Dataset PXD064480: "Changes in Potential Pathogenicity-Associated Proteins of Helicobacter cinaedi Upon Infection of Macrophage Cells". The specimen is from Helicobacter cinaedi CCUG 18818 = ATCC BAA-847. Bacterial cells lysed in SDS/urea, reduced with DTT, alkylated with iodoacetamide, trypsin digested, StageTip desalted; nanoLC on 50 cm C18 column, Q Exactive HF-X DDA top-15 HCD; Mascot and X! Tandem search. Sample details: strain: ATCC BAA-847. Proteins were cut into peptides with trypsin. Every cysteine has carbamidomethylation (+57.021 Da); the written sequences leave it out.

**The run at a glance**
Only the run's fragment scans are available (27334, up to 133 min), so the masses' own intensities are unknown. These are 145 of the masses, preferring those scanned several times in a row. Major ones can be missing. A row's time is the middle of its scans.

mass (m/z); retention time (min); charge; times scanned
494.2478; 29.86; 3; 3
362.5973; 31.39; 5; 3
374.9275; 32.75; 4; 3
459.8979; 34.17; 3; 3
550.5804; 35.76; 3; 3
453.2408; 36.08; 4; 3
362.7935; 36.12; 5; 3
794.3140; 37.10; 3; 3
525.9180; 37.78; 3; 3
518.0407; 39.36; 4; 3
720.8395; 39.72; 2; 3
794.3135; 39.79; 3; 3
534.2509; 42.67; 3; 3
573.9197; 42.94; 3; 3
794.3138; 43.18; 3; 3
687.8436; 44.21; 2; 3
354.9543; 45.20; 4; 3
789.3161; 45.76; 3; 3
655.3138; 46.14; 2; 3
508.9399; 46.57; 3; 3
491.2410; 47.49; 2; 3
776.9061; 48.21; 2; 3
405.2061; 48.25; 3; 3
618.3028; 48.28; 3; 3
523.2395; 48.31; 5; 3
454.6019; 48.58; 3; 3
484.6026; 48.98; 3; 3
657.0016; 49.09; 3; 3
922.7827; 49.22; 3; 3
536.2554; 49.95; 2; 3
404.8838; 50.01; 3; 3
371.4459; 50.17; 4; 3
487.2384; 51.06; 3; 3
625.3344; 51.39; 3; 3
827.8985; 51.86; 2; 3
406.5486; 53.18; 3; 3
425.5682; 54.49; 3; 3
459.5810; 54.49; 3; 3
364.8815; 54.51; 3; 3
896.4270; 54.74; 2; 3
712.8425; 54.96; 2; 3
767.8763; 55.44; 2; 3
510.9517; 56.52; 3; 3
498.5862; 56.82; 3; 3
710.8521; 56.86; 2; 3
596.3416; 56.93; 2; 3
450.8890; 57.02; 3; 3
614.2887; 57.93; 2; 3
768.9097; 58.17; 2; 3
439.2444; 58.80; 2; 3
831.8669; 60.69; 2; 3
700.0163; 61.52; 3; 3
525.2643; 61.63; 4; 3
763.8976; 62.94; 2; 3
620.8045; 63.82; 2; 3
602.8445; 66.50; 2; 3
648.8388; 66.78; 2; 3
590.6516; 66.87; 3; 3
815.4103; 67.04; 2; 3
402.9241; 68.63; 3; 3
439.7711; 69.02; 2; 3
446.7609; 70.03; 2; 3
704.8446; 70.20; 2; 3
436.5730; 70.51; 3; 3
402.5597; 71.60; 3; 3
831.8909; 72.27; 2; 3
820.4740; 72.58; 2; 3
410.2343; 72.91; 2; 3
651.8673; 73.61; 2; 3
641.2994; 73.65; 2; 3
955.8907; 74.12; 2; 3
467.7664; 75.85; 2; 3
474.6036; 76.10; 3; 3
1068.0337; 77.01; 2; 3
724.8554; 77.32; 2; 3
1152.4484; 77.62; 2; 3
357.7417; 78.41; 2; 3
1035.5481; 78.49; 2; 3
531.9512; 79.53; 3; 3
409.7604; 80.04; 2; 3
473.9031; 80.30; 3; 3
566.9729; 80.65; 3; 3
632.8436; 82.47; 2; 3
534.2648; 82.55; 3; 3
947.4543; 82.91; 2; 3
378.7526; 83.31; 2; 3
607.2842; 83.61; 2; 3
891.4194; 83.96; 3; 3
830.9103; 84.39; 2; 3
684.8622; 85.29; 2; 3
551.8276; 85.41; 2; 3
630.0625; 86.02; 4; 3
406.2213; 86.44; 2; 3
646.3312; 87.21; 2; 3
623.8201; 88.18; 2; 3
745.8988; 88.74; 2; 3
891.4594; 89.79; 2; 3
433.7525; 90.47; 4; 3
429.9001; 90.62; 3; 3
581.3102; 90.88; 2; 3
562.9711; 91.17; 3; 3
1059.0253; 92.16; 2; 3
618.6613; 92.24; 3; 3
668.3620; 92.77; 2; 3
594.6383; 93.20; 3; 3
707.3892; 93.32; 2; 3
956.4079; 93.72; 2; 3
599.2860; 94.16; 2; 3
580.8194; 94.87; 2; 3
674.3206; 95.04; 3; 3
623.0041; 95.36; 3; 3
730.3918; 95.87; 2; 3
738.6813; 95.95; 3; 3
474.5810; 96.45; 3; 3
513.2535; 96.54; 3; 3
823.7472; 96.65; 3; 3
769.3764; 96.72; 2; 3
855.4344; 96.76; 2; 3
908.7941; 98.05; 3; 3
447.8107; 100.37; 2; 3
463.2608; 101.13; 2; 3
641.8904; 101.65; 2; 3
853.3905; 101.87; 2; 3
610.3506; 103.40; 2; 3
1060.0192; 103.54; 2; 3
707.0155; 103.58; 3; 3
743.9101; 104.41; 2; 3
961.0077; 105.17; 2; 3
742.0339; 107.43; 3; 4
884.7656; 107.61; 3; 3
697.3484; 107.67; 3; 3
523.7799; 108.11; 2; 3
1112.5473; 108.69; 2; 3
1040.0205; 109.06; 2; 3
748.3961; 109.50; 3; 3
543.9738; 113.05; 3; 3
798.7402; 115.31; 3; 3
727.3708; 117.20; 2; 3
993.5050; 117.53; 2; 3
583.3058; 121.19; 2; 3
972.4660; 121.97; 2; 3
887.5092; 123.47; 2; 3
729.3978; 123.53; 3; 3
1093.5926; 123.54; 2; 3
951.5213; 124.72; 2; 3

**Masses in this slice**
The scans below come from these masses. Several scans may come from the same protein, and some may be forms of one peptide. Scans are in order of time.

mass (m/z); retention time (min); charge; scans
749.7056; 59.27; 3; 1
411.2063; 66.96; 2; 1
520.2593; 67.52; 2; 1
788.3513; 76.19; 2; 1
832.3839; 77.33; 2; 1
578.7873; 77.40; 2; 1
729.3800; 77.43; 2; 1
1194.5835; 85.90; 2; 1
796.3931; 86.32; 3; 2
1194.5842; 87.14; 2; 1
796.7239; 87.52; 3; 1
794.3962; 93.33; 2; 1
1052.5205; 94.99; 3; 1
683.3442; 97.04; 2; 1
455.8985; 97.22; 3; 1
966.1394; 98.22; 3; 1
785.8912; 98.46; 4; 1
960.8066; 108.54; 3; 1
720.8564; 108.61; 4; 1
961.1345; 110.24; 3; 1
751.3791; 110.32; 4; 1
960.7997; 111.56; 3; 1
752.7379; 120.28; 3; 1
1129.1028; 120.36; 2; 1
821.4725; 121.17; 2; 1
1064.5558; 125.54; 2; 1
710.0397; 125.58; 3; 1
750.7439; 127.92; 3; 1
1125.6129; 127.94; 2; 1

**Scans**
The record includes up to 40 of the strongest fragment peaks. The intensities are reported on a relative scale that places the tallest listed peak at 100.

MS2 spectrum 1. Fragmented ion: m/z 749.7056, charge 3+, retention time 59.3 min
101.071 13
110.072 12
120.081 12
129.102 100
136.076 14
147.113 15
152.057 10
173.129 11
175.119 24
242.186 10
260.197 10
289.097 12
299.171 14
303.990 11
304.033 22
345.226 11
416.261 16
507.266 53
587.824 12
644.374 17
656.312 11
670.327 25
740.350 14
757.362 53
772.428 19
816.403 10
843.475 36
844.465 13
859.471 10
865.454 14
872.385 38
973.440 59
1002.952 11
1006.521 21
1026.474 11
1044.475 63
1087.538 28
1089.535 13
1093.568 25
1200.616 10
Match: IKAETKEDSSIATDSYGAFGR picked at isotope +1 (90%)
Explained peaks:
* 120.081 = immonium F
* 136.076 = immonium Y
* 175.119 = y1
* 242.186 = b2
* 507.266 = y5
* 670.327 = y6
* 740.350 = y7-NH3
* 757.362 = y7
* 872.385 = y8
* 973.440 = y9
* 1002.952 = y19++
* 1026.474 = y10-H2O
* 1044.475 = y10
* 1089.535 = b10

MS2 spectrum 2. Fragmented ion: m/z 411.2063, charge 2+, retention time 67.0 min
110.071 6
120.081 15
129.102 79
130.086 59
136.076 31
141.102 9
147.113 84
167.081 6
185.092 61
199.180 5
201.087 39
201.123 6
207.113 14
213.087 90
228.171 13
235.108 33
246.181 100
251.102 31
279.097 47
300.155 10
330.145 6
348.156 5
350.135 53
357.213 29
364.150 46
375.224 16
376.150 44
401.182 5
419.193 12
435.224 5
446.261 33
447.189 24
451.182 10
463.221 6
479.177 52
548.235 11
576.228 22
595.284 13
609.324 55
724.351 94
Match: PDYAEVK (99%)
Explained peaks:
* 129.102 = y1-H2O
* 130.086 = y1-NH3
* 136.076 = immonium Y
* 147.113 = y1
* 185.092 = a2
* 201.087 = AE internal
* 207.113 = YA-CO internal
* 213.087 = b2
* 228.171 = y2-H2O
* 235.108 = YA internal
* 246.181 = y2
* 251.102 = DY-CO internal
* 279.097 = DY internal
* 300.155 = AEV internal
* 348.156 = a3
* 350.135 = DYA internal
* 357.213 = y3-H2O
* 364.150 = YAE internal
* 375.224 = y3
* 376.150 = b3
* 419.193 = a4
* 446.261 = y4
* 447.189 = b4
* 463.221 = YAEV internal
* 479.177 = DYAE internal
* 548.235 = a5
* 576.228 = b5
* 609.324 = y5
* 724.351 = y6

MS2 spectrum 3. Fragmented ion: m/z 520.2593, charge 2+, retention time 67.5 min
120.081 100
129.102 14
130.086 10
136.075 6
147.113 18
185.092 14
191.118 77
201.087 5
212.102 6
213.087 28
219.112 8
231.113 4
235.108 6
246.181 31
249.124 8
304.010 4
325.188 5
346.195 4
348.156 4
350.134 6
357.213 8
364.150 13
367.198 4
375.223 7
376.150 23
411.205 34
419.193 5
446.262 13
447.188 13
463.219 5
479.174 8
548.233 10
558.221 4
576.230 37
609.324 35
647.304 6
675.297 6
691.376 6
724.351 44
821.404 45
Relative to scan 2, this peptide measures about 218.11 Da heavier. Recurring here: scan 2's y1, y2, y3, y4, y5 and y6.
Match: AFPDYAEVK (99%)
Explained peaks:
* 120.081 = immonium F
* 129.102 = y1-H2O
* 130.086 = y1-NH3
* 136.075 = immonium Y
* 147.113 = y1
* 185.092 = PD-CO internal
* 191.118 = a2
* 201.087 = AE internal
* 213.087 = PD internal
* 219.112 = b2
* 235.108 = YA internal
* 246.181 = y2
* 350.134 = DYA internal
* 357.213 = y3-H2O
* 364.150 = YAE internal
* 375.223 = y3
* 376.150 = PDY internal
* 411.205 = y7++
* 446.262 = y4
* 447.188 = PDYA internal
* 463.219 = YAEV internal
* 479.174 = DYAE internal
* 576.230 = PDYAE internal
* 609.324 = y5
* 675.297 = PDYAEV internal
* 724.351 = y6
* 821.404 = y7

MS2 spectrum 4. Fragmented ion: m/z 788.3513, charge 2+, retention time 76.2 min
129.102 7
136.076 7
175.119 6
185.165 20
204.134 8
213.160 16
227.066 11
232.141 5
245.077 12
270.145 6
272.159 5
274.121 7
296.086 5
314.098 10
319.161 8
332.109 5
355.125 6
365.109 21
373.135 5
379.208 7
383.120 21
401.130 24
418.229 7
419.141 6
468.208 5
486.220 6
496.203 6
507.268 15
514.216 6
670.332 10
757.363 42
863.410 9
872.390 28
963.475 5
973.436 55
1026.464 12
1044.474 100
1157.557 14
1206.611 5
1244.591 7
Match: EDSSIATDSYGAFGR (99%)
Explained peaks:
* 136.076 = immonium Y
* 175.119 = y1
* 227.066 = b2-H2O
* 232.141 = y2
* 245.077 = b2
* 272.159 = SIA internal
* 314.098 = b3-H2O
* 332.109 = b3
* 379.208 = y3
* 401.130 = b4-H2O
* 419.141 = b4
* 507.268 = y5
* 514.216 = b5-H2O
* 670.332 = y6
* 757.363 = y7
* 872.390 = y8
* 973.436 = y9
* 1026.464 = y10-H2O
* 1044.474 = y10
* 1157.557 = y11
* 1244.591 = y12

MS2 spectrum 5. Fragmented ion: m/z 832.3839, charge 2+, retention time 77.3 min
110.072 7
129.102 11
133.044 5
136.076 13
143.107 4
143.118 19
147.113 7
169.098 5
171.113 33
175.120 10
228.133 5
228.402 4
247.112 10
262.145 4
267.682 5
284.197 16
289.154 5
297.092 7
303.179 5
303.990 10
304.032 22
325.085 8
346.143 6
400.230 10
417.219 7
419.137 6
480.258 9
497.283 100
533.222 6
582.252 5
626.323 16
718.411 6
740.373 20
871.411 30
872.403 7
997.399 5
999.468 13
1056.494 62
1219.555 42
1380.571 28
Match: unassigned

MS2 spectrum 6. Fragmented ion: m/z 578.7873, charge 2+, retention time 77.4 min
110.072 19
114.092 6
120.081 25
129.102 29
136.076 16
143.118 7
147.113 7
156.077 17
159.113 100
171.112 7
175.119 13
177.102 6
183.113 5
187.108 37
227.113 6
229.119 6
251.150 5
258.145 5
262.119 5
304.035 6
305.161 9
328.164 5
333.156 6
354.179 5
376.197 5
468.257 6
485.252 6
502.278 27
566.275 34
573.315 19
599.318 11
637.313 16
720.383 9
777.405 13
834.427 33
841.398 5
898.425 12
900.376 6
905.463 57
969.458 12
Match: SVAGGFAPFM(ox)R picked at isotope +1 (99%)
Explained peaks:
* 120.081 = immonium F
* 143.118 = VA-CO internal
* 159.113 = a2
* 171.112 = VA internal
* 175.119 = y1
* 187.108 = b2
* 258.145 = b3
* 262.119 = GGF internal
* 333.156 = AGGF internal
* 354.179 = b5-H2O
* 502.278 = y4-CH4SO
* 566.275 = y4
* 573.315 = y5-CH4SO
* 637.313 = y5
* 720.383 = y6-CH4SO
* 777.405 = y7-CH4SO
* 834.427 = y8-CH4SO
* 841.398 = y7
* 898.425 = y8
* 905.463 = y9-CH4SO
* 969.458 = y9

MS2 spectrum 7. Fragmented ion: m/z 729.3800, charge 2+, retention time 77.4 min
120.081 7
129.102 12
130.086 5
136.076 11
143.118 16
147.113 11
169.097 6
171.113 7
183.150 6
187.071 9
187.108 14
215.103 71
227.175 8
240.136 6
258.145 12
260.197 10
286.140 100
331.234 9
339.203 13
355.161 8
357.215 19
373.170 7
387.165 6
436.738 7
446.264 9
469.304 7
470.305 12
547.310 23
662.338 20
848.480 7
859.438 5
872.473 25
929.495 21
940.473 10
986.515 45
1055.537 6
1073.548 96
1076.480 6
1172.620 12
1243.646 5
Match: VN(deam)AVSGGPIDTDALK (95%)
Explained peaks:
* 129.102 = y1-H2O
* 130.086 = y1-NH3
* 143.118 = AV-CO internal
* 147.113 = y1
* 171.113 = AV internal
* 187.071 = N(deam)A internal
* 187.108 = a2
* 215.103 = b2
* 258.145 = a3
* 260.197 = y2
* 286.140 = b3
* 331.234 = y3
* 373.170 = N(deam)AVS internal
* 436.738 = y8++
* 446.264 = y4
* 547.310 = y5
* 662.338 = y6
* 872.473 = y8
* 929.495 = y9
* 986.515 = y10
* 1055.537 = y11-H2O
* 1073.548 = y11
* 1172.620 = y12
* 1243.646 = y13

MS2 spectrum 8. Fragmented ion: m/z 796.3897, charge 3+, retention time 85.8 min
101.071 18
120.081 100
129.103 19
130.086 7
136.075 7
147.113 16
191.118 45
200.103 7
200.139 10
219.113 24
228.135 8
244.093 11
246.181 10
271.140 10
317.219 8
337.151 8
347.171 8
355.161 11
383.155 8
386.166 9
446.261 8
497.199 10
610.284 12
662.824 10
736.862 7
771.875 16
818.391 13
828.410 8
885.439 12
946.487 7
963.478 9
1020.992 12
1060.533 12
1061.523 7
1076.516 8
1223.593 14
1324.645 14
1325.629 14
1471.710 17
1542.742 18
Match: FAQN(deam)GVNIAFTYNKNEEEAVK (98%)
Explained peaks:
* 101.071 = immonium Q
* 120.081 = immonium F
* 129.103 = y1-H2O
* 130.086 = y1-NH3
* 136.075 = immonium Y
* 147.113 = y1
* 191.118 = a2
* 200.103 = AQ internal
* 200.139 = NI-CO internal
* 219.113 = b2
* 228.135 = NI internal
* 244.093 = QN(deam) internal
* 246.181 = y2
* 271.140 = GVN internal
* 317.219 = y3
* 347.171 = b3
* 386.166 = N(deam)GVN internal
* 446.261 = y4
* 662.824 = y11++
* 771.875 = y13++
* 818.391 = y7
* 828.410 = y14++
* 885.439 = y15++
* 946.487 = y8
* 963.478 = y17++
* 1020.992 = y18++
* 1060.533 = y9
* 1076.516 = y19-NH3++
* 1223.593 = y10
* 1324.645 = y11
* 1471.710 = y12
* 1542.742 = y13

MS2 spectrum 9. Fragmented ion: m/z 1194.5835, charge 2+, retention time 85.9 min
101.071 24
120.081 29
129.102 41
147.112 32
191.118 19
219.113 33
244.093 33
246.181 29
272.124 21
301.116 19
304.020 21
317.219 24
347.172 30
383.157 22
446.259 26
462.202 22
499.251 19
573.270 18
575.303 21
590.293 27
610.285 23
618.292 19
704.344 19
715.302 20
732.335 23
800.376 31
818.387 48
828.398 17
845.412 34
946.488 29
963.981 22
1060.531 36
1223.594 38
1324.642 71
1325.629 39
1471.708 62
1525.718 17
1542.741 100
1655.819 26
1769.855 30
Match: FAQN(deam)GVNIAFTYNKNEEEAVK picked at isotope +1 (90%)
Explained peaks:
* 101.071 = immonium Q
* 120.081 = immonium F
* 129.102 = y1-H2O
* 147.112 = y1
* 191.118 = a2
* 219.113 = b2
* 244.093 = QN(deam) internal
* 246.181 = y2
* 272.124 = N(deam)GV internal
* 301.116 = QN(deam)G internal
* 317.219 = y3
* 347.172 = b3
* 446.259 = y4
* 462.202 = b4
* 575.303 = y5
* 590.293 = a6
* 618.292 = b6
* 704.344 = y6
* 715.302 = b7-NH3
* 732.335 = b7
* 800.376 = y7-H2O
* 818.387 = y7
* 828.398 = b8-NH3
* 845.412 = b8
* 946.488 = y8
* 1060.531 = y9
* 1223.594 = y10
* 1324.642 = y11
* 1471.708 = y12
* 1525.718 = y13-NH3
* 1542.741 = y13
* 1655.819 = y14
* 1769.855 = y15

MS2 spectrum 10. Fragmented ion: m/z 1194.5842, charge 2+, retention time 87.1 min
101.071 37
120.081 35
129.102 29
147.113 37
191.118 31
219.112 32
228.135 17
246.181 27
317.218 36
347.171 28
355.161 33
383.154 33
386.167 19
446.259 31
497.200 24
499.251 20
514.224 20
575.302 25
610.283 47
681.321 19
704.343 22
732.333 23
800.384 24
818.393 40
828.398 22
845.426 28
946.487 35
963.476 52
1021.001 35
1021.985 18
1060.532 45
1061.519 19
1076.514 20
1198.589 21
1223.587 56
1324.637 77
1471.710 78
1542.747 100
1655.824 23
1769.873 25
Match: FAQN(deam)GVNIAFTYNKNEEEAVK picked at isotope +1 (90%)
Explained peaks:
* 101.071 = immonium Q
* 120.081 = immonium F
* 129.102 = y1-H2O
* 147.113 = y1
* 191.118 = a2
* 219.112 = b2
* 228.135 = NI internal
* 246.181 = y2
* 317.218 = y3
* 347.171 = b3
* 386.167 = N(deam)GVN internal
* 446.259 = y4
* 575.302 = y5
* 704.343 = y6
* 732.333 = b7
* 800.384 = y7-H2O
* 818.393 = y7
* 828.398 = b8-NH3
* 845.426 = b8
* 946.487 = y8
* 963.476 = y17++
* 1021.001 = y18++
* 1060.532 = y9
* 1076.514 = y19-NH3++
* 1223.587 = y10
* 1324.637 = y11
* 1471.710 = y12
* 1542.747 = y13
* 1655.824 = y14
* 1769.873 = y15

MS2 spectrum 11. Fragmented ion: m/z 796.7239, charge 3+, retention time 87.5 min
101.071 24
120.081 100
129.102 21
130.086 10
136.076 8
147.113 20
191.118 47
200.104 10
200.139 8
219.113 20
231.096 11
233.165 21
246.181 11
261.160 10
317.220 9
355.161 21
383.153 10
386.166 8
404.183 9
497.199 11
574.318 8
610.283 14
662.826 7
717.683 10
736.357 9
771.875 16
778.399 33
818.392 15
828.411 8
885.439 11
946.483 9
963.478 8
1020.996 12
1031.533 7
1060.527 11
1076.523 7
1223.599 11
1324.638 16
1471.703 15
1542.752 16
Match: FAQN(deam)GVNIAFTYNKNEEEAVK picked at isotope +1 (90%)
Explained peaks:
* 101.071 = immonium Q
* 120.081 = immonium F
* 129.102 = y1-H2O
* 130.086 = y1-NH3
* 136.076 = immonium Y
* 147.113 = y1
* 191.118 = a2
* 200.104 = AQ internal
* 219.113 = b2
* 246.181 = y2
* 317.220 = y3
* 386.166 = N(deam)GVN internal
* 662.826 = y11++
* 736.357 = y12++
* 771.875 = y13++
* 818.392 = y7
* 828.411 = y14++
* 885.439 = y15++
* 946.483 = y8
* 963.478 = y17++
* 1020.996 = y18++
* 1060.527 = y9
* 1076.523 = y19-NH3++
* 1223.599 = y10
* 1324.638 = y11
* 1471.703 = y12
* 1542.752 = y13

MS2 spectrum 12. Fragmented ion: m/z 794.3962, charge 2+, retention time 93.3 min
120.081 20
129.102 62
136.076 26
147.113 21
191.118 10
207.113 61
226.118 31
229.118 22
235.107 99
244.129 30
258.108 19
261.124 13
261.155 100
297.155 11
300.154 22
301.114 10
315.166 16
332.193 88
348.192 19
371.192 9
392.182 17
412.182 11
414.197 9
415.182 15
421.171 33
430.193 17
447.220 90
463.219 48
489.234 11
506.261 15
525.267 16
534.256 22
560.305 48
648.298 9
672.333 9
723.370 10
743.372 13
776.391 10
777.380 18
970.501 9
Relative to scan 8, this peptide measures about 799.37 Da lighter. Shared peaks include scan 8's y1. Shifted by that mass: that scan's y11 to 525.267 (y4 here), y12 to 672.333 (y5 here), y13 to 743.372 (y6 here).
Match: FAQN(deam)GVNIAFTYNK (80%)
Explained peaks:
* 120.081 = immonium F
* 129.102 = y1-H2O
* 136.076 = immonium Y
* 147.113 = y1
* 191.118 = a2
* 244.129 = y2-NH3
* 261.155 = y2
* 301.114 = QN(deam)G internal
* 525.267 = y4
* 672.333 = y5
* 743.372 = y6
* 970.501 = y8

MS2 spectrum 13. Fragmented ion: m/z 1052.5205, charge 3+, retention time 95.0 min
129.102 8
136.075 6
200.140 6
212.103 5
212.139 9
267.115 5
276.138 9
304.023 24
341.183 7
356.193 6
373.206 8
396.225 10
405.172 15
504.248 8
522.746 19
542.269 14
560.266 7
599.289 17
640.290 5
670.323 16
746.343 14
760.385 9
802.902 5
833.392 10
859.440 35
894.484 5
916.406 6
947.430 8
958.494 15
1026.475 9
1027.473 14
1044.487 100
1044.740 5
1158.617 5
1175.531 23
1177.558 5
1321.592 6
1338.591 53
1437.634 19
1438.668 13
Match: M(ox)KEVGGGAIVSLSSTGNLVYMPNYAGHGNSK picked at isotope +1 (99%)
Explained peaks:
* 129.102 = y1-H2O
* 136.075 = immonium Y
* 212.103 = PN internal
* 212.139 = b2-CH4SO
* 276.138 = b2
* 341.183 = b3-CH4SO
* 504.248 = b4
* 522.746 = y10++
* 542.269 = y5
* 599.289 = y6
* 670.323 = y7
* 746.343 = b8
* 802.902 = b17++
* 833.392 = y8
* 859.440 = b9
* 947.430 = y9
* 958.494 = b10
* 1026.475 = y10-H2O
* 1027.473 = y10-NH3
* 1044.487 = y10
* 1158.617 = b12
* 1175.531 = y11
* 1338.591 = y12

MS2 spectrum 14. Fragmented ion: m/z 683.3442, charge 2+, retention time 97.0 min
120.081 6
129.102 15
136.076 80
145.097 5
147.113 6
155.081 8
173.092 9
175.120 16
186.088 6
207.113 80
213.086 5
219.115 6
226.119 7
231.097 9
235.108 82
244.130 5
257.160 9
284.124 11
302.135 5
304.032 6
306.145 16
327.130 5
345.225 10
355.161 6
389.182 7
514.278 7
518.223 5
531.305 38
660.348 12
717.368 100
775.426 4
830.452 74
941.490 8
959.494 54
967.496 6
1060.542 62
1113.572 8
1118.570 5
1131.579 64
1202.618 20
Match: YAATELGEWGIR (99%)
Explained peaks:
* 136.076 = immonium Y
* 145.097 = AT-CO internal
* 155.081 = AT-H2O internal
* 173.092 = AT internal
* 175.120 = y1
* 207.113 = a2
* 213.086 = TE-H2O internal
* 226.119 = AAT-H2O internal
* 231.097 = TE internal
* 235.108 = b2
* 244.130 = AAT internal
* 284.124 = ATE-H2O internal
* 302.135 = ATE internal
* 306.145 = b3
* 345.225 = y3
* 389.182 = b4-H2O
* 514.278 = y4-NH3
* 518.223 = b5-H2O
* 531.305 = y4
* 660.348 = y5
* 717.368 = y6
* 830.452 = y7
* 941.490 = y8-H2O
* 959.494 = y8
* 1060.542 = y9
* 1113.572 = y10-H2O
* 1131.579 = y10
* 1202.618 = y11

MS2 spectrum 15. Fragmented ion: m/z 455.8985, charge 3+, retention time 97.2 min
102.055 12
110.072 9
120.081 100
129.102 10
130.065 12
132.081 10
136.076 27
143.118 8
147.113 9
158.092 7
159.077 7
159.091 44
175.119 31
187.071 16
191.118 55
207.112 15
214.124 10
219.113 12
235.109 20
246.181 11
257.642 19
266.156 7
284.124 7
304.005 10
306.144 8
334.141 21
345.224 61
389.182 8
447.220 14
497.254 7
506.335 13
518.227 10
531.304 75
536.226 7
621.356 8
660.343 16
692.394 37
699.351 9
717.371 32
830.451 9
The same neutral mass as scan 14, in a different charge state and at about the same time. Recurring here: scan 14's b2, b3, y1, y3, y4, y5, y6 and y7.
Match: YAATELGEWGIR (99%)
Explained peaks:
* 102.055 = immonium E
* 136.076 = immonium Y
* 158.092 = y1-NH3
* 159.077 = GE-CO internal
* 159.091 = immonium W
* 175.119 = y1
* 187.071 = GE internal
* 207.112 = a2
* 235.109 = b2
* 257.642 = y4-NH3++
* 266.156 = y4++
* 306.144 = b3
* 345.224 = y3
* 389.182 = b4-H2O
* 518.227 = b5-H2O
* 531.304 = y4
* 660.343 = y5
* 699.351 = y6-H2O
* 717.371 = y6
* 830.451 = y7

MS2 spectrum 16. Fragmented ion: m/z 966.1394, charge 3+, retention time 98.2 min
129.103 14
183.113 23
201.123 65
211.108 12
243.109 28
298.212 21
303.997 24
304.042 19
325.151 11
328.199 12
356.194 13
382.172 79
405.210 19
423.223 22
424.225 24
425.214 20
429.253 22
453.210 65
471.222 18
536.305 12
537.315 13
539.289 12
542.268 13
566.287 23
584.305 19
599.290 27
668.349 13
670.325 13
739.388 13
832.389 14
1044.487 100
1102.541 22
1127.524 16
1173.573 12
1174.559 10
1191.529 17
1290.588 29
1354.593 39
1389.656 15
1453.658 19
Match: EVGGGAIVSLSSTGNLVYM(ox)PNYAGHGNSK picked at isotope +1 (90%)
Explained peaks:
* 129.103 = y1-H2O
* 201.123 = a2
* 211.108 = b2-H2O
* 243.109 = GGGA internal
* 325.151 = b4-H2O
* 382.172 = b5-H2O
* 405.210 = y4
* 453.210 = b6-H2O
* 471.222 = b6
* 542.268 = y5
* 566.287 = b7-H2O
* 584.305 = b7
* 599.290 = y6
* 670.325 = y7
* 832.389 = y15-NH3++
* 1044.487 = y10
* 1127.524 = y11-CH4SO
* 1191.529 = y11
* 1290.588 = y12-CH4SO
* 1354.593 = y12
* 1389.656 = y13-CH4SO
* 1453.658 = y13

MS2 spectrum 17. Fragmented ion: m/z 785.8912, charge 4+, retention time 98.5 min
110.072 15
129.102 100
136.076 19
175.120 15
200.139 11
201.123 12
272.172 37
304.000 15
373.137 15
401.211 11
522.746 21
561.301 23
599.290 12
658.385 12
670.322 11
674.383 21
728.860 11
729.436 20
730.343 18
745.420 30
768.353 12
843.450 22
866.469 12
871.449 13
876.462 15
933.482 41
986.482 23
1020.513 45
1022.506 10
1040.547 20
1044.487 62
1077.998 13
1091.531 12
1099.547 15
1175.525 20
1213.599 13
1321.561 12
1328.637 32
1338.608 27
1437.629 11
Match: MKEVGGGAIVSLSSTGNLVYMPNYAGHGNSK picked at isotope +2 (60%)
Explained peaks:
* 110.072 = immonium H
* 129.102 = y1-H2O
* 136.076 = immonium Y
* 522.746 = y10++
* 599.290 = y6
* 670.322 = y7
* 730.343 = b8
* 843.450 = b9
* 1044.487 = y10
* 1175.525 = y11
* 1321.561 = y12-NH3
* 1338.608 = y12

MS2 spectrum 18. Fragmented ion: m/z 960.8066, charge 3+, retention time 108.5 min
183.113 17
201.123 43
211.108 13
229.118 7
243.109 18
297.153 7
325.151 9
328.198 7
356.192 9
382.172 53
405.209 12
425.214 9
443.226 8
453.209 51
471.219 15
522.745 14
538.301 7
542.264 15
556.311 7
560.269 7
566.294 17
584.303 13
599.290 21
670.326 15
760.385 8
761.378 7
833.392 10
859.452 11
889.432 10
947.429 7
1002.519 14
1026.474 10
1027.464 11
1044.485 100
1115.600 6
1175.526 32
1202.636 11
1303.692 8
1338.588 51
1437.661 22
Match: EVGGGAIVSLSSTGNLVYMPNYAGHGNSK picked at isotope +1 (90%)
Explained peaks:
* 201.123 = a2
* 211.108 = b2-H2O
* 229.118 = b2
* 243.109 = GGGA internal
* 325.151 = b4-H2O
* 382.172 = b5-H2O
* 405.209 = y4
* 443.226 = a6
* 453.209 = b6-H2O
* 471.219 = b6
* 522.745 = y10++
* 542.264 = y5
* 556.311 = a7
* 566.294 = b7-H2O
* 584.303 = b7
* 599.290 = y6
* 670.326 = y7
* 833.392 = y8
* 947.429 = y9
* 1026.474 = y10-H2O
* 1027.464 = y10-NH3
* 1044.485 = y10
* 1175.526 = y11
* 1338.588 = y12
* 1437.661 = y13

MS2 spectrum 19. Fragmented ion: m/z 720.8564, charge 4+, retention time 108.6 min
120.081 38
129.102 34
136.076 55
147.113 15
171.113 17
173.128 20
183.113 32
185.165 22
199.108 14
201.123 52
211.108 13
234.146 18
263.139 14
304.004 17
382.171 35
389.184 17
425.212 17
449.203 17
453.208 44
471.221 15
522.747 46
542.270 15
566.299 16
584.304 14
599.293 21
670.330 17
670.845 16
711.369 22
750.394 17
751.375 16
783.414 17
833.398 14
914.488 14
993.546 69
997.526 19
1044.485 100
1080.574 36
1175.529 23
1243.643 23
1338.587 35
Match: EVGGGAIVSLSSTGNLVYMPNYAGHGNSK picked at isotope +1 (90%)
Explained peaks:
* 129.102 = y1-H2O
* 136.076 = immonium Y
* 147.113 = y1
* 201.123 = a2
* 211.108 = b2-H2O
* 234.146 = y2
* 263.139 = VY internal
* 382.171 = b5-H2O
* 453.208 = b6-H2O
* 471.221 = b6
* 522.747 = y10++
* 542.270 = y5
* 566.299 = b7-H2O
* 584.304 = b7
* 599.293 = y6
* 670.330 = y7
* 833.398 = y8
* 1044.485 = y10
* 1175.529 = y11
* 1338.587 = y12

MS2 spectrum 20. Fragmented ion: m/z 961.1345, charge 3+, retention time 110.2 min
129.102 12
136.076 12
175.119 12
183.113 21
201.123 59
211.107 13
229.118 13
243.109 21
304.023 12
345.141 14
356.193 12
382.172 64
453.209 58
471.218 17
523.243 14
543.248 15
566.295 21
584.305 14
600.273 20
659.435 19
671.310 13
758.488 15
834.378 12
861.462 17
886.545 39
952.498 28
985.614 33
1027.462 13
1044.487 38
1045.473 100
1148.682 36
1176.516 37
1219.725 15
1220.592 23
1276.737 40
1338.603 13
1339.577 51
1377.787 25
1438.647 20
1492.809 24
Match: EVGGGAIVSLSSTGNLVYMPNYAGHGN(deam)SK picked at isotope +1 (90%)
Explained peaks:
* 129.102 = y1-H2O
* 136.076 = immonium Y
* 201.123 = a2
* 211.107 = b2-H2O
* 229.118 = b2
* 243.109 = GGGA internal
* 382.172 = b5-H2O
* 453.209 = b6-H2O
* 471.218 = b6
* 523.243 = y10++
* 543.248 = y5
* 566.295 = b7-H2O
* 584.305 = b7
* 600.273 = y6
* 671.310 = y7
* 834.378 = y8
* 952.498 = b11-H2O
* 1027.462 = y10-H2O
* 1045.473 = y10
* 1176.516 = y11
* 1339.577 = y12
* 1438.647 = y13

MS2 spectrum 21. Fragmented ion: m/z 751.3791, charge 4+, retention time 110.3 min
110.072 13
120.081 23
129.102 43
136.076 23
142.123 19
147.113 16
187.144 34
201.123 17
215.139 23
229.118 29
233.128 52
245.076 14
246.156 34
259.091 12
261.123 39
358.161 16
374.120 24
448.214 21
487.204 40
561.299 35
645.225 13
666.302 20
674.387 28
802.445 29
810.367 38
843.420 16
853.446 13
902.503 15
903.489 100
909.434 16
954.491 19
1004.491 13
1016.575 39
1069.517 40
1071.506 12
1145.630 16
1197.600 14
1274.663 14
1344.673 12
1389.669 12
Match: LTPYVGINHSSFNDIFKDTTSYNAGLK (90%)
Explained peaks:
* 110.072 = immonium H
* 120.081 = immonium F
* 129.102 = y1-H2O
* 136.076 = immonium Y
* 147.113 = y1
* 187.144 = a2
* 215.139 = b2
* 843.420 = y23+++
* 853.446 = y8
* 954.491 = y9
* 1004.491 = y18++
* 1069.517 = y10
* 1197.600 = y11
* 1344.673 = y12

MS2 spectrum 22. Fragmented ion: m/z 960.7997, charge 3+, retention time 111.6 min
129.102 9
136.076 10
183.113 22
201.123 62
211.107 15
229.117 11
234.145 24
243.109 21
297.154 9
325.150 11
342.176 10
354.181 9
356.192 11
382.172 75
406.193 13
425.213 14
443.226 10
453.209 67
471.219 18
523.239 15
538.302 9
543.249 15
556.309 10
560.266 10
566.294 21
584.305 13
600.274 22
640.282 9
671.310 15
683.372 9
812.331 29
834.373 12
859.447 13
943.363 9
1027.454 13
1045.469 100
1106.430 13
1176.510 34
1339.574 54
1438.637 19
Match: EVGGGAIVSLSSTGNLVYMPNYAGHGN(deam)SK (98%)
Explained peaks:
* 129.102 = y1-H2O
* 136.076 = immonium Y
* 201.123 = a2
* 211.107 = b2-H2O
* 229.117 = b2
* 234.145 = y2
* 243.109 = GGGA internal
* 325.150 = b4-H2O
* 382.172 = b5-H2O
* 406.193 = y4
* 443.226 = a6
* 453.209 = b6-H2O
* 471.219 = b6
* 523.239 = y10++
* 543.249 = y5
* 556.309 = a7
* 566.294 = b7-H2O
* 584.305 = b7
* 600.274 = y6
* 640.282 = PNYAGH internal
* 671.310 = y7
* 683.372 = b8
* 834.373 = y8
* 1027.454 = y10-H2O
* 1045.469 = y10
* 1176.510 = y11
* 1339.574 = y12
* 1438.637 = y13

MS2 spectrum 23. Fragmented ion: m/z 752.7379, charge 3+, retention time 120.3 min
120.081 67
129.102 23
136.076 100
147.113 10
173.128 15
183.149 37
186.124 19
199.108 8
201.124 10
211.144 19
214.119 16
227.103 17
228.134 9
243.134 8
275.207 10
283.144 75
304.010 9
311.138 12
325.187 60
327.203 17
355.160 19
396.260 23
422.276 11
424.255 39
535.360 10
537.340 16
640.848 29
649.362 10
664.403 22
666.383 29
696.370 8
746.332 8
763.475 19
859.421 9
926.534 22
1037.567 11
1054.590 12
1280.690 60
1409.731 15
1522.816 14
Match: FYPLNVLEPEQYVELFKK (99%)
Explained peaks:
* 120.081 = immonium F
* 129.102 = y1-H2O
* 136.076 = immonium Y
* 147.113 = y1
* 183.149 = PL-CO internal
* 186.124 = NV-CO internal
* 199.108 = EP-CO internal
* 211.144 = PL internal
* 214.119 = NV internal
* 227.103 = EP internal
* 228.134 = LN internal
* 243.134 = LE internal
* 275.207 = y2
* 283.144 = a2
* 311.138 = b2
* 325.187 = PLN internal
* 327.203 = LNV internal
* 355.160 = PEQ internal
* 422.276 = y3
* 424.255 = PLNV internal
* 535.360 = y4
* 537.340 = PLNVL internal
* 640.848 = y10++
* 649.362 = y16+++
* 664.403 = y5
* 666.383 = PLNVLE internal
* 696.370 = y11-H2O++
* 746.332 = PEQYVE internal
* 763.475 = y6
* 926.534 = y7
* 1037.567 = y8-NH3
* 1054.590 = y8
* 1280.690 = y10
* 1409.731 = y11
* 1522.816 = y12

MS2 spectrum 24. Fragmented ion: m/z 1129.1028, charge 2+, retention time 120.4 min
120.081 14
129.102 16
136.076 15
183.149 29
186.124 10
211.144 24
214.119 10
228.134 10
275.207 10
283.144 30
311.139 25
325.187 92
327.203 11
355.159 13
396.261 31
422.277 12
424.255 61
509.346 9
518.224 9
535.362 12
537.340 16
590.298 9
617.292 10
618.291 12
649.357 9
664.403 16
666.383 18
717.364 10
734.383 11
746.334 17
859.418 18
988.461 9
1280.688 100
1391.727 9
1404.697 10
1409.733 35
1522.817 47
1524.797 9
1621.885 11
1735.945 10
Match: FYPLNVLEPEQYVELFKK picked at isotope +1 (99%)
Explained peaks:
* 120.081 = immonium F
* 129.102 = y1-H2O
* 136.076 = immonium Y
* 183.149 = PL-CO internal
* 186.124 = NV-CO internal
* 211.144 = PL internal
* 214.119 = NV internal
* 228.134 = LN internal
* 275.207 = y2
* 283.144 = a2
* 311.139 = b2
* 325.187 = PLN internal
* 327.203 = LNV internal
* 355.159 = PEQ internal
* 422.277 = y3
* 424.255 = PLNV internal
* 518.224 = PEQY internal
* 535.362 = y4
* 537.340 = PLNVL internal
* 617.292 = PEQYV internal
* 618.291 = b5-NH3
* 664.403 = y5
* 666.383 = PLNVLE internal
* 717.364 = b6-NH3
* 734.383 = b6
* 746.334 = PEQYVE internal
* 1280.688 = y10
* 1391.727 = y11-H2O
* 1409.733 = y11
* 1522.817 = y12
* 1621.885 = y13

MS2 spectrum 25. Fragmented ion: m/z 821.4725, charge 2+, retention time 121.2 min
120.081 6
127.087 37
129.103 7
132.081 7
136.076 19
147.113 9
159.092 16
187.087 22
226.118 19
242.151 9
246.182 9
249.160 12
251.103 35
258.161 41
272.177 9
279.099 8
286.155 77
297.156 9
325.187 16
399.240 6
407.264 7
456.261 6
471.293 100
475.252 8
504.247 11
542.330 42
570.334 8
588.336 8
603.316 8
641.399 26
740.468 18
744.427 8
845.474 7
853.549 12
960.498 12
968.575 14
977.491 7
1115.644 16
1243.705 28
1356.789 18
Match: VWLGAFDLVVAPQVK (99%)
Explained peaks:
* 120.081 = immonium F
* 129.103 = y1-H2O
* 147.113 = y1
* 159.092 = immonium W
* 226.118 = PQ internal
* 242.151 = LGA internal
* 246.182 = y2
* 258.161 = a2
* 286.155 = b2
* 297.156 = APQ internal
* 325.187 = PQV internal
* 399.240 = b3
* 456.261 = b4
* 471.293 = y4
* 542.330 = y5
* 641.399 = y6
* 740.468 = y7
* 853.549 = y8
* 968.575 = y9
* 1115.644 = y10
* 1243.705 = y12
* 1356.789 = y13
Likely co-fragmented peptide: LYGASTPVSIIATDIDTGVLQEAK, 3+, precursor 821.44. Ions: y4 475.252, y5 588.336, y7 744.427, y8 845.474, y9 960.498

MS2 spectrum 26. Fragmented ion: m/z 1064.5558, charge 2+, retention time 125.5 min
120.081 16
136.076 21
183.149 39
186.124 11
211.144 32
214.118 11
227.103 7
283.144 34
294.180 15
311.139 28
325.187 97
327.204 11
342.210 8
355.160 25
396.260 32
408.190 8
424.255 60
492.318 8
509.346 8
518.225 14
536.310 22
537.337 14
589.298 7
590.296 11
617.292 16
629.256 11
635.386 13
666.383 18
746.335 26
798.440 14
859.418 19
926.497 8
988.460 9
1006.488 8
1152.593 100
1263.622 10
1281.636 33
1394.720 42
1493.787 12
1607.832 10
Against scan 23, the neutral mass is about 128.09 Da lighter. Recurring here: scan 23's b2. Shifted by that mass: scan 23's y3 to 294.180 (y2 here), y5 to 536.310 (y4 here), y7 to 798.440 (y6 here), y8 to 926.497 (y7 here), y10 to 1152.593 (y9 here).
Match: FYPLNVLEPEQYVELFK (99%)
Explained peaks:
* 120.081 = immonium F
* 136.076 = immonium Y
* 183.149 = PL-CO internal
* 186.124 = NV-CO internal
* 211.144 = PL internal
* 214.118 = NV internal
* 227.103 = EP internal
* 283.144 = a2
* 294.180 = y2
* 311.139 = b2
* 325.187 = PLN internal
* 327.204 = LNV internal
* 355.160 = PEQ internal
* 408.190 = b3
* 424.255 = PLNV internal
* 518.225 = PEQY internal
* 536.310 = y4
* 537.337 = PLNVL internal
* 617.292 = PEQYV internal
* 666.383 = PLNVLE internal
* 746.335 = PEQYVE internal
* 798.440 = y6
* 926.497 = y7
* 1152.593 = y9
* 1263.622 = y10-H2O
* 1281.636 = y10
* 1394.720 = y11
* 1493.787 = y12
* 1607.832 = y13

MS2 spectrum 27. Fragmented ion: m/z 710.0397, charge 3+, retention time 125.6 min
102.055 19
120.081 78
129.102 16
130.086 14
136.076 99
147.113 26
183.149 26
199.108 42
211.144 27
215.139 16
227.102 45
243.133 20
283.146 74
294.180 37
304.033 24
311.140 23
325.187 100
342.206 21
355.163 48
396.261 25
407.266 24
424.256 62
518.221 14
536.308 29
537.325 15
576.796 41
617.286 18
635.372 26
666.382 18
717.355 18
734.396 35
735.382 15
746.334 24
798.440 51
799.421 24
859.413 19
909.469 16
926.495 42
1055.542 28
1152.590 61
The same neutral mass as scan 26, at another charge and at about the same time. Shared peaks include that scan's b2, y2, y4, y6, y7 and y9.
Match: FYPLNVLEPEQYVELFK (99%)
Explained peaks:
* 102.055 = immonium E
* 120.081 = immonium F
* 129.102 = y1-H2O
* 130.086 = y1-NH3
* 136.076 = immonium Y
* 147.113 = y1
* 183.149 = PL-CO internal
* 199.108 = EP-CO internal
* 211.144 = PL internal
* 215.139 = LE-CO internal
* 227.102 = EP internal
* 243.133 = LE internal
* 283.146 = a2
* 294.180 = y2
* 311.140 = b2
* 325.187 = PLN internal
* 355.163 = PEQ internal
* 407.266 = y3
* 424.256 = PLNV internal
* 518.221 = PEQY internal
* 536.308 = y4
* 576.796 = y9++
* 635.372 = y5
* 666.382 = PLNVLE internal
* 717.355 = b6-NH3
* 734.396 = b6
* 746.334 = PEQYVE internal
* 798.440 = y6
* 909.469 = y7-NH3
* 926.495 = y7
* 1055.542 = y8
* 1152.590 = y9

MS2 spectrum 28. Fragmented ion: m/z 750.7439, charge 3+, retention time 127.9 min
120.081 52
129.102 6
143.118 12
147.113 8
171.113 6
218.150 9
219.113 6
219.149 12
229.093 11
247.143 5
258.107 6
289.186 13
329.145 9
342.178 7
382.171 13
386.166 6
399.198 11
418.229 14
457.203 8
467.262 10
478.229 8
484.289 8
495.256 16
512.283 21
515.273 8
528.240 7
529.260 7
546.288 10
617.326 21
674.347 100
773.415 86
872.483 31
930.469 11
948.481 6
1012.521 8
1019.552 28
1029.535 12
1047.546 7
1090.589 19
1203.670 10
Match: GLNNIYTATVLAFVVGAQEAAK (99%)
Explained peaks:
* 120.081 = immonium F
* 129.102 = y1-H2O
* 143.118 = a2
* 147.113 = y1
* 171.113 = b2
* 218.150 = y2
* 219.113 = AF internal
* 219.149 = FV-CO internal
* 229.093 = NN internal
* 247.143 = FV internal
* 258.107 = QE internal
* 289.186 = y3
* 329.145 = AQE internal
* 342.178 = LNN internal
* 382.171 = b4-NH3
* 386.166 = GAQE internal
* 399.198 = b4
* 418.229 = y4
* 484.289 = a5
* 495.256 = b5-NH3
* 512.283 = b5
* 529.260 = y5-NH3
* 546.288 = y5
* 617.326 = y6
* 674.347 = y7
* 773.415 = y8
* 872.483 = y9
* 930.469 = b9-H2O
* 948.481 = b9
* 1019.552 = y10
* 1029.535 = b10-H2O
* 1047.546 = b10
* 1090.589 = y11
* 1203.670 = y12

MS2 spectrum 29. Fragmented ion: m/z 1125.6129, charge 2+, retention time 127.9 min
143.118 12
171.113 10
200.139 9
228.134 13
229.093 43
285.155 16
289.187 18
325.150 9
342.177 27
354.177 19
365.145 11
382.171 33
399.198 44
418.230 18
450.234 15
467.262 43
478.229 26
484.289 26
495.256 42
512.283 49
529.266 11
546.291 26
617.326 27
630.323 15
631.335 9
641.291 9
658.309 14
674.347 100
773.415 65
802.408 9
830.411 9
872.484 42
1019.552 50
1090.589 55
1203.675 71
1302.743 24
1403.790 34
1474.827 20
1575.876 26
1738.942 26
Same neutral mass as scan 28, in a different charge state and at about the same time. The peaks in common include that scan's y5, y6, y7, y8, y9, y10, y11 and y12.
Match: GLNNIYTATVLAFVVGAQEAAK (99%)
Explained peaks:
* 143.118 = a2
* 171.113 = b2
* 200.139 = y2-H2O
* 228.134 = LN internal
* 229.093 = NN internal
* 285.155 = b3
* 289.187 = y3
* 342.177 = LNN internal
* 382.171 = b4-NH3
* 399.198 = b4
* 418.230 = y4
* 484.289 = a5
* 495.256 = b5-NH3
* 512.283 = b5
* 529.266 = y5-NH3
* 546.291 = y5
* 617.326 = y6
* 674.347 = y7
* 773.415 = y8
* 830.411 = b8-NH3
* 872.484 = y9
* 1019.552 = y10
* 1090.589 = y11
* 1203.675 = y12
* 1302.743 = y13
* 1403.790 = y14
* 1474.827 = y15
* 1575.876 = y16
* 1738.942 = y17

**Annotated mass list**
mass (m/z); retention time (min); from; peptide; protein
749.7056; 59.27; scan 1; IKAETKEDSSIATDSYGAFGR picked at isotope +1; Outer membrane protein (A0AAI8MNN4)
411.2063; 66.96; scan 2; PDYAEVK; 7-alpha-hydroxysteroid dehydrogenase (A0AAI8MJ46)
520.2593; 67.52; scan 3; AFPDYAEVK; 7-alpha-hydroxysteroid dehydrogenase (A0AAI8MJ46)
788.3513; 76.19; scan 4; EDSSIATDSYGAFGR; Outer membrane protein (A0AAI8MNN4)
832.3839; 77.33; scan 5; no label; -
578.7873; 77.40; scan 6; SVAGGFAPFM(ox)R picked at isotope +1; 7-alpha-hydroxysteroid dehydrogenase (A0AAI8MJ46)
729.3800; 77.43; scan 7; VN(deam)AVSGGPIDTDALK; 7-alpha-hydroxysteroid dehydrogenase (A0AAI8MJ46)
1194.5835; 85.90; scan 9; FAQN(deam)GVNIAFTYNKNEEEAVK picked at isotope +1; 7-alpha-hydroxysteroid dehydrogenase (A0AAI8MJ46)
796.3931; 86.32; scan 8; FAQN(deam)GVNIAFTYNKNEEEAVK; 7-alpha-hydroxysteroid dehydrogenase (A0AAI8MJ46)
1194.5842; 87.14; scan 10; FAQN(deam)GVNIAFTYNKNEEEAVK picked at isotope +1; 7-alpha-hydroxysteroid dehydrogenase (A0AAI8MJ46)
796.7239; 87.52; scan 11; FAQN(deam)GVNIAFTYNKNEEEAVK picked at isotope +1; 7-alpha-hydroxysteroid dehydrogenase (A0AAI8MJ46)
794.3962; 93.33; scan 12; FAQN(deam)GVNIAFTYNK (uncertain); 7-alpha-hydroxysteroid dehydrogenase (A0AAI8MJ46), if the peptide is right
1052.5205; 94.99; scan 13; M(ox)KEVGGGAIVSLSSTGNLVYMPNYAGHGNSK picked at isotope +1; 7-alpha-hydroxysteroid dehydrogenase (A0AAI8MJ46)
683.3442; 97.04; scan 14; YAATELGEWGIR; 7-alpha-hydroxysteroid dehydrogenase (A0AAI8MJ46)
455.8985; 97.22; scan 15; YAATELGEWGIR; 7-alpha-hydroxysteroid dehydrogenase (A0AAI8MJ46)
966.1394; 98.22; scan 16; EVGGGAIVSLSSTGNLVYM(ox)PNYAGHGNSK picked at isotope +1; 7-alpha-hydroxysteroid dehydrogenase (A0AAI8MJ46)
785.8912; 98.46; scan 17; MKEVGGGAIVSLSSTGNLVYMPNYAGHGNSK picked at isotope +2 (uncertain); 7-alpha-hydroxysteroid dehydrogenase (A0AAI8MJ46), if the peptide is right
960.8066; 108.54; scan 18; EVGGGAIVSLSSTGNLVYMPNYAGHGNSK picked at isotope +1; 7-alpha-hydroxysteroid dehydrogenase (A0AAI8MJ46)
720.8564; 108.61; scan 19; EVGGGAIVSLSSTGNLVYMPNYAGHGNSK picked at isotope +1; 7-alpha-hydroxysteroid dehydrogenase (A0AAI8MJ46)
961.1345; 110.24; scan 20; EVGGGAIVSLSSTGNLVYMPNYAGHGN(deam)SK picked at isotope +1; 7-alpha-hydroxysteroid dehydrogenase (A0AAI8MJ46)
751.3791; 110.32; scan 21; LTPYVGINHSSFNDIFKDTTSYNAGLK; Outer membrane protein (A0AAI8MNN4)
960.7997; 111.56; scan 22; EVGGGAIVSLSSTGNLVYMPNYAGHGN(deam)SK; 7-alpha-hydroxysteroid dehydrogenase (A0AAI8MJ46)
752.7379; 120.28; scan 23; FYPLNVLEPEQYVELFKK; 7-alpha-hydroxysteroid dehydrogenase (A0AAI8MJ46)
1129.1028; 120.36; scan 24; FYPLNVLEPEQYVELFKK picked at isotope +1; 7-alpha-hydroxysteroid dehydrogenase (A0AAI8MJ46)
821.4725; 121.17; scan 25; VWLGAFDLVVAPQVK; Outer membrane protein (A0AAI8MNN4)
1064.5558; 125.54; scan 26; FYPLNVLEPEQYVELFK; 7-alpha-hydroxysteroid dehydrogenase (A0AAI8MJ46)
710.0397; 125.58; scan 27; FYPLNVLEPEQYVELFK; 7-alpha-hydroxysteroid dehydrogenase (A0AAI8MJ46)
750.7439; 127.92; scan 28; GLNNIYTATVLAFVVGAQEAAK; 7-alpha-hydroxysteroid dehydrogenase (A0AAI8MJ46)
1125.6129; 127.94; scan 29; GLNNIYTATVLAFVVGAQEAAK; 7-alpha-hydroxysteroid dehydrogenase (A0AAI8MJ46)

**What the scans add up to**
- Scans 1, 4, 21 and 25: 4 peptides of Outer membrane protein (HCBAA847_1720, A0AAI8MNN4). These scans cover residues 39-74 and 105-131 of its 172 residues.
- Scans 2, 3, 6, 7, 8, 9, 10, 11, 13, 14, 15, 16, 18, 19, 20, 22, 23, 24, 26, 27, 28 and 29: 11 peptides of 7-alpha-hydroxysteroid dehydrogenase (HCBAA847_1213, A0AAI8MJ46). These scans cover residues 33-53, 68-85, 106-116, 121-142, 144-174 and 183-218 of its 266 residues. Scans 12 and 17 may belong here too.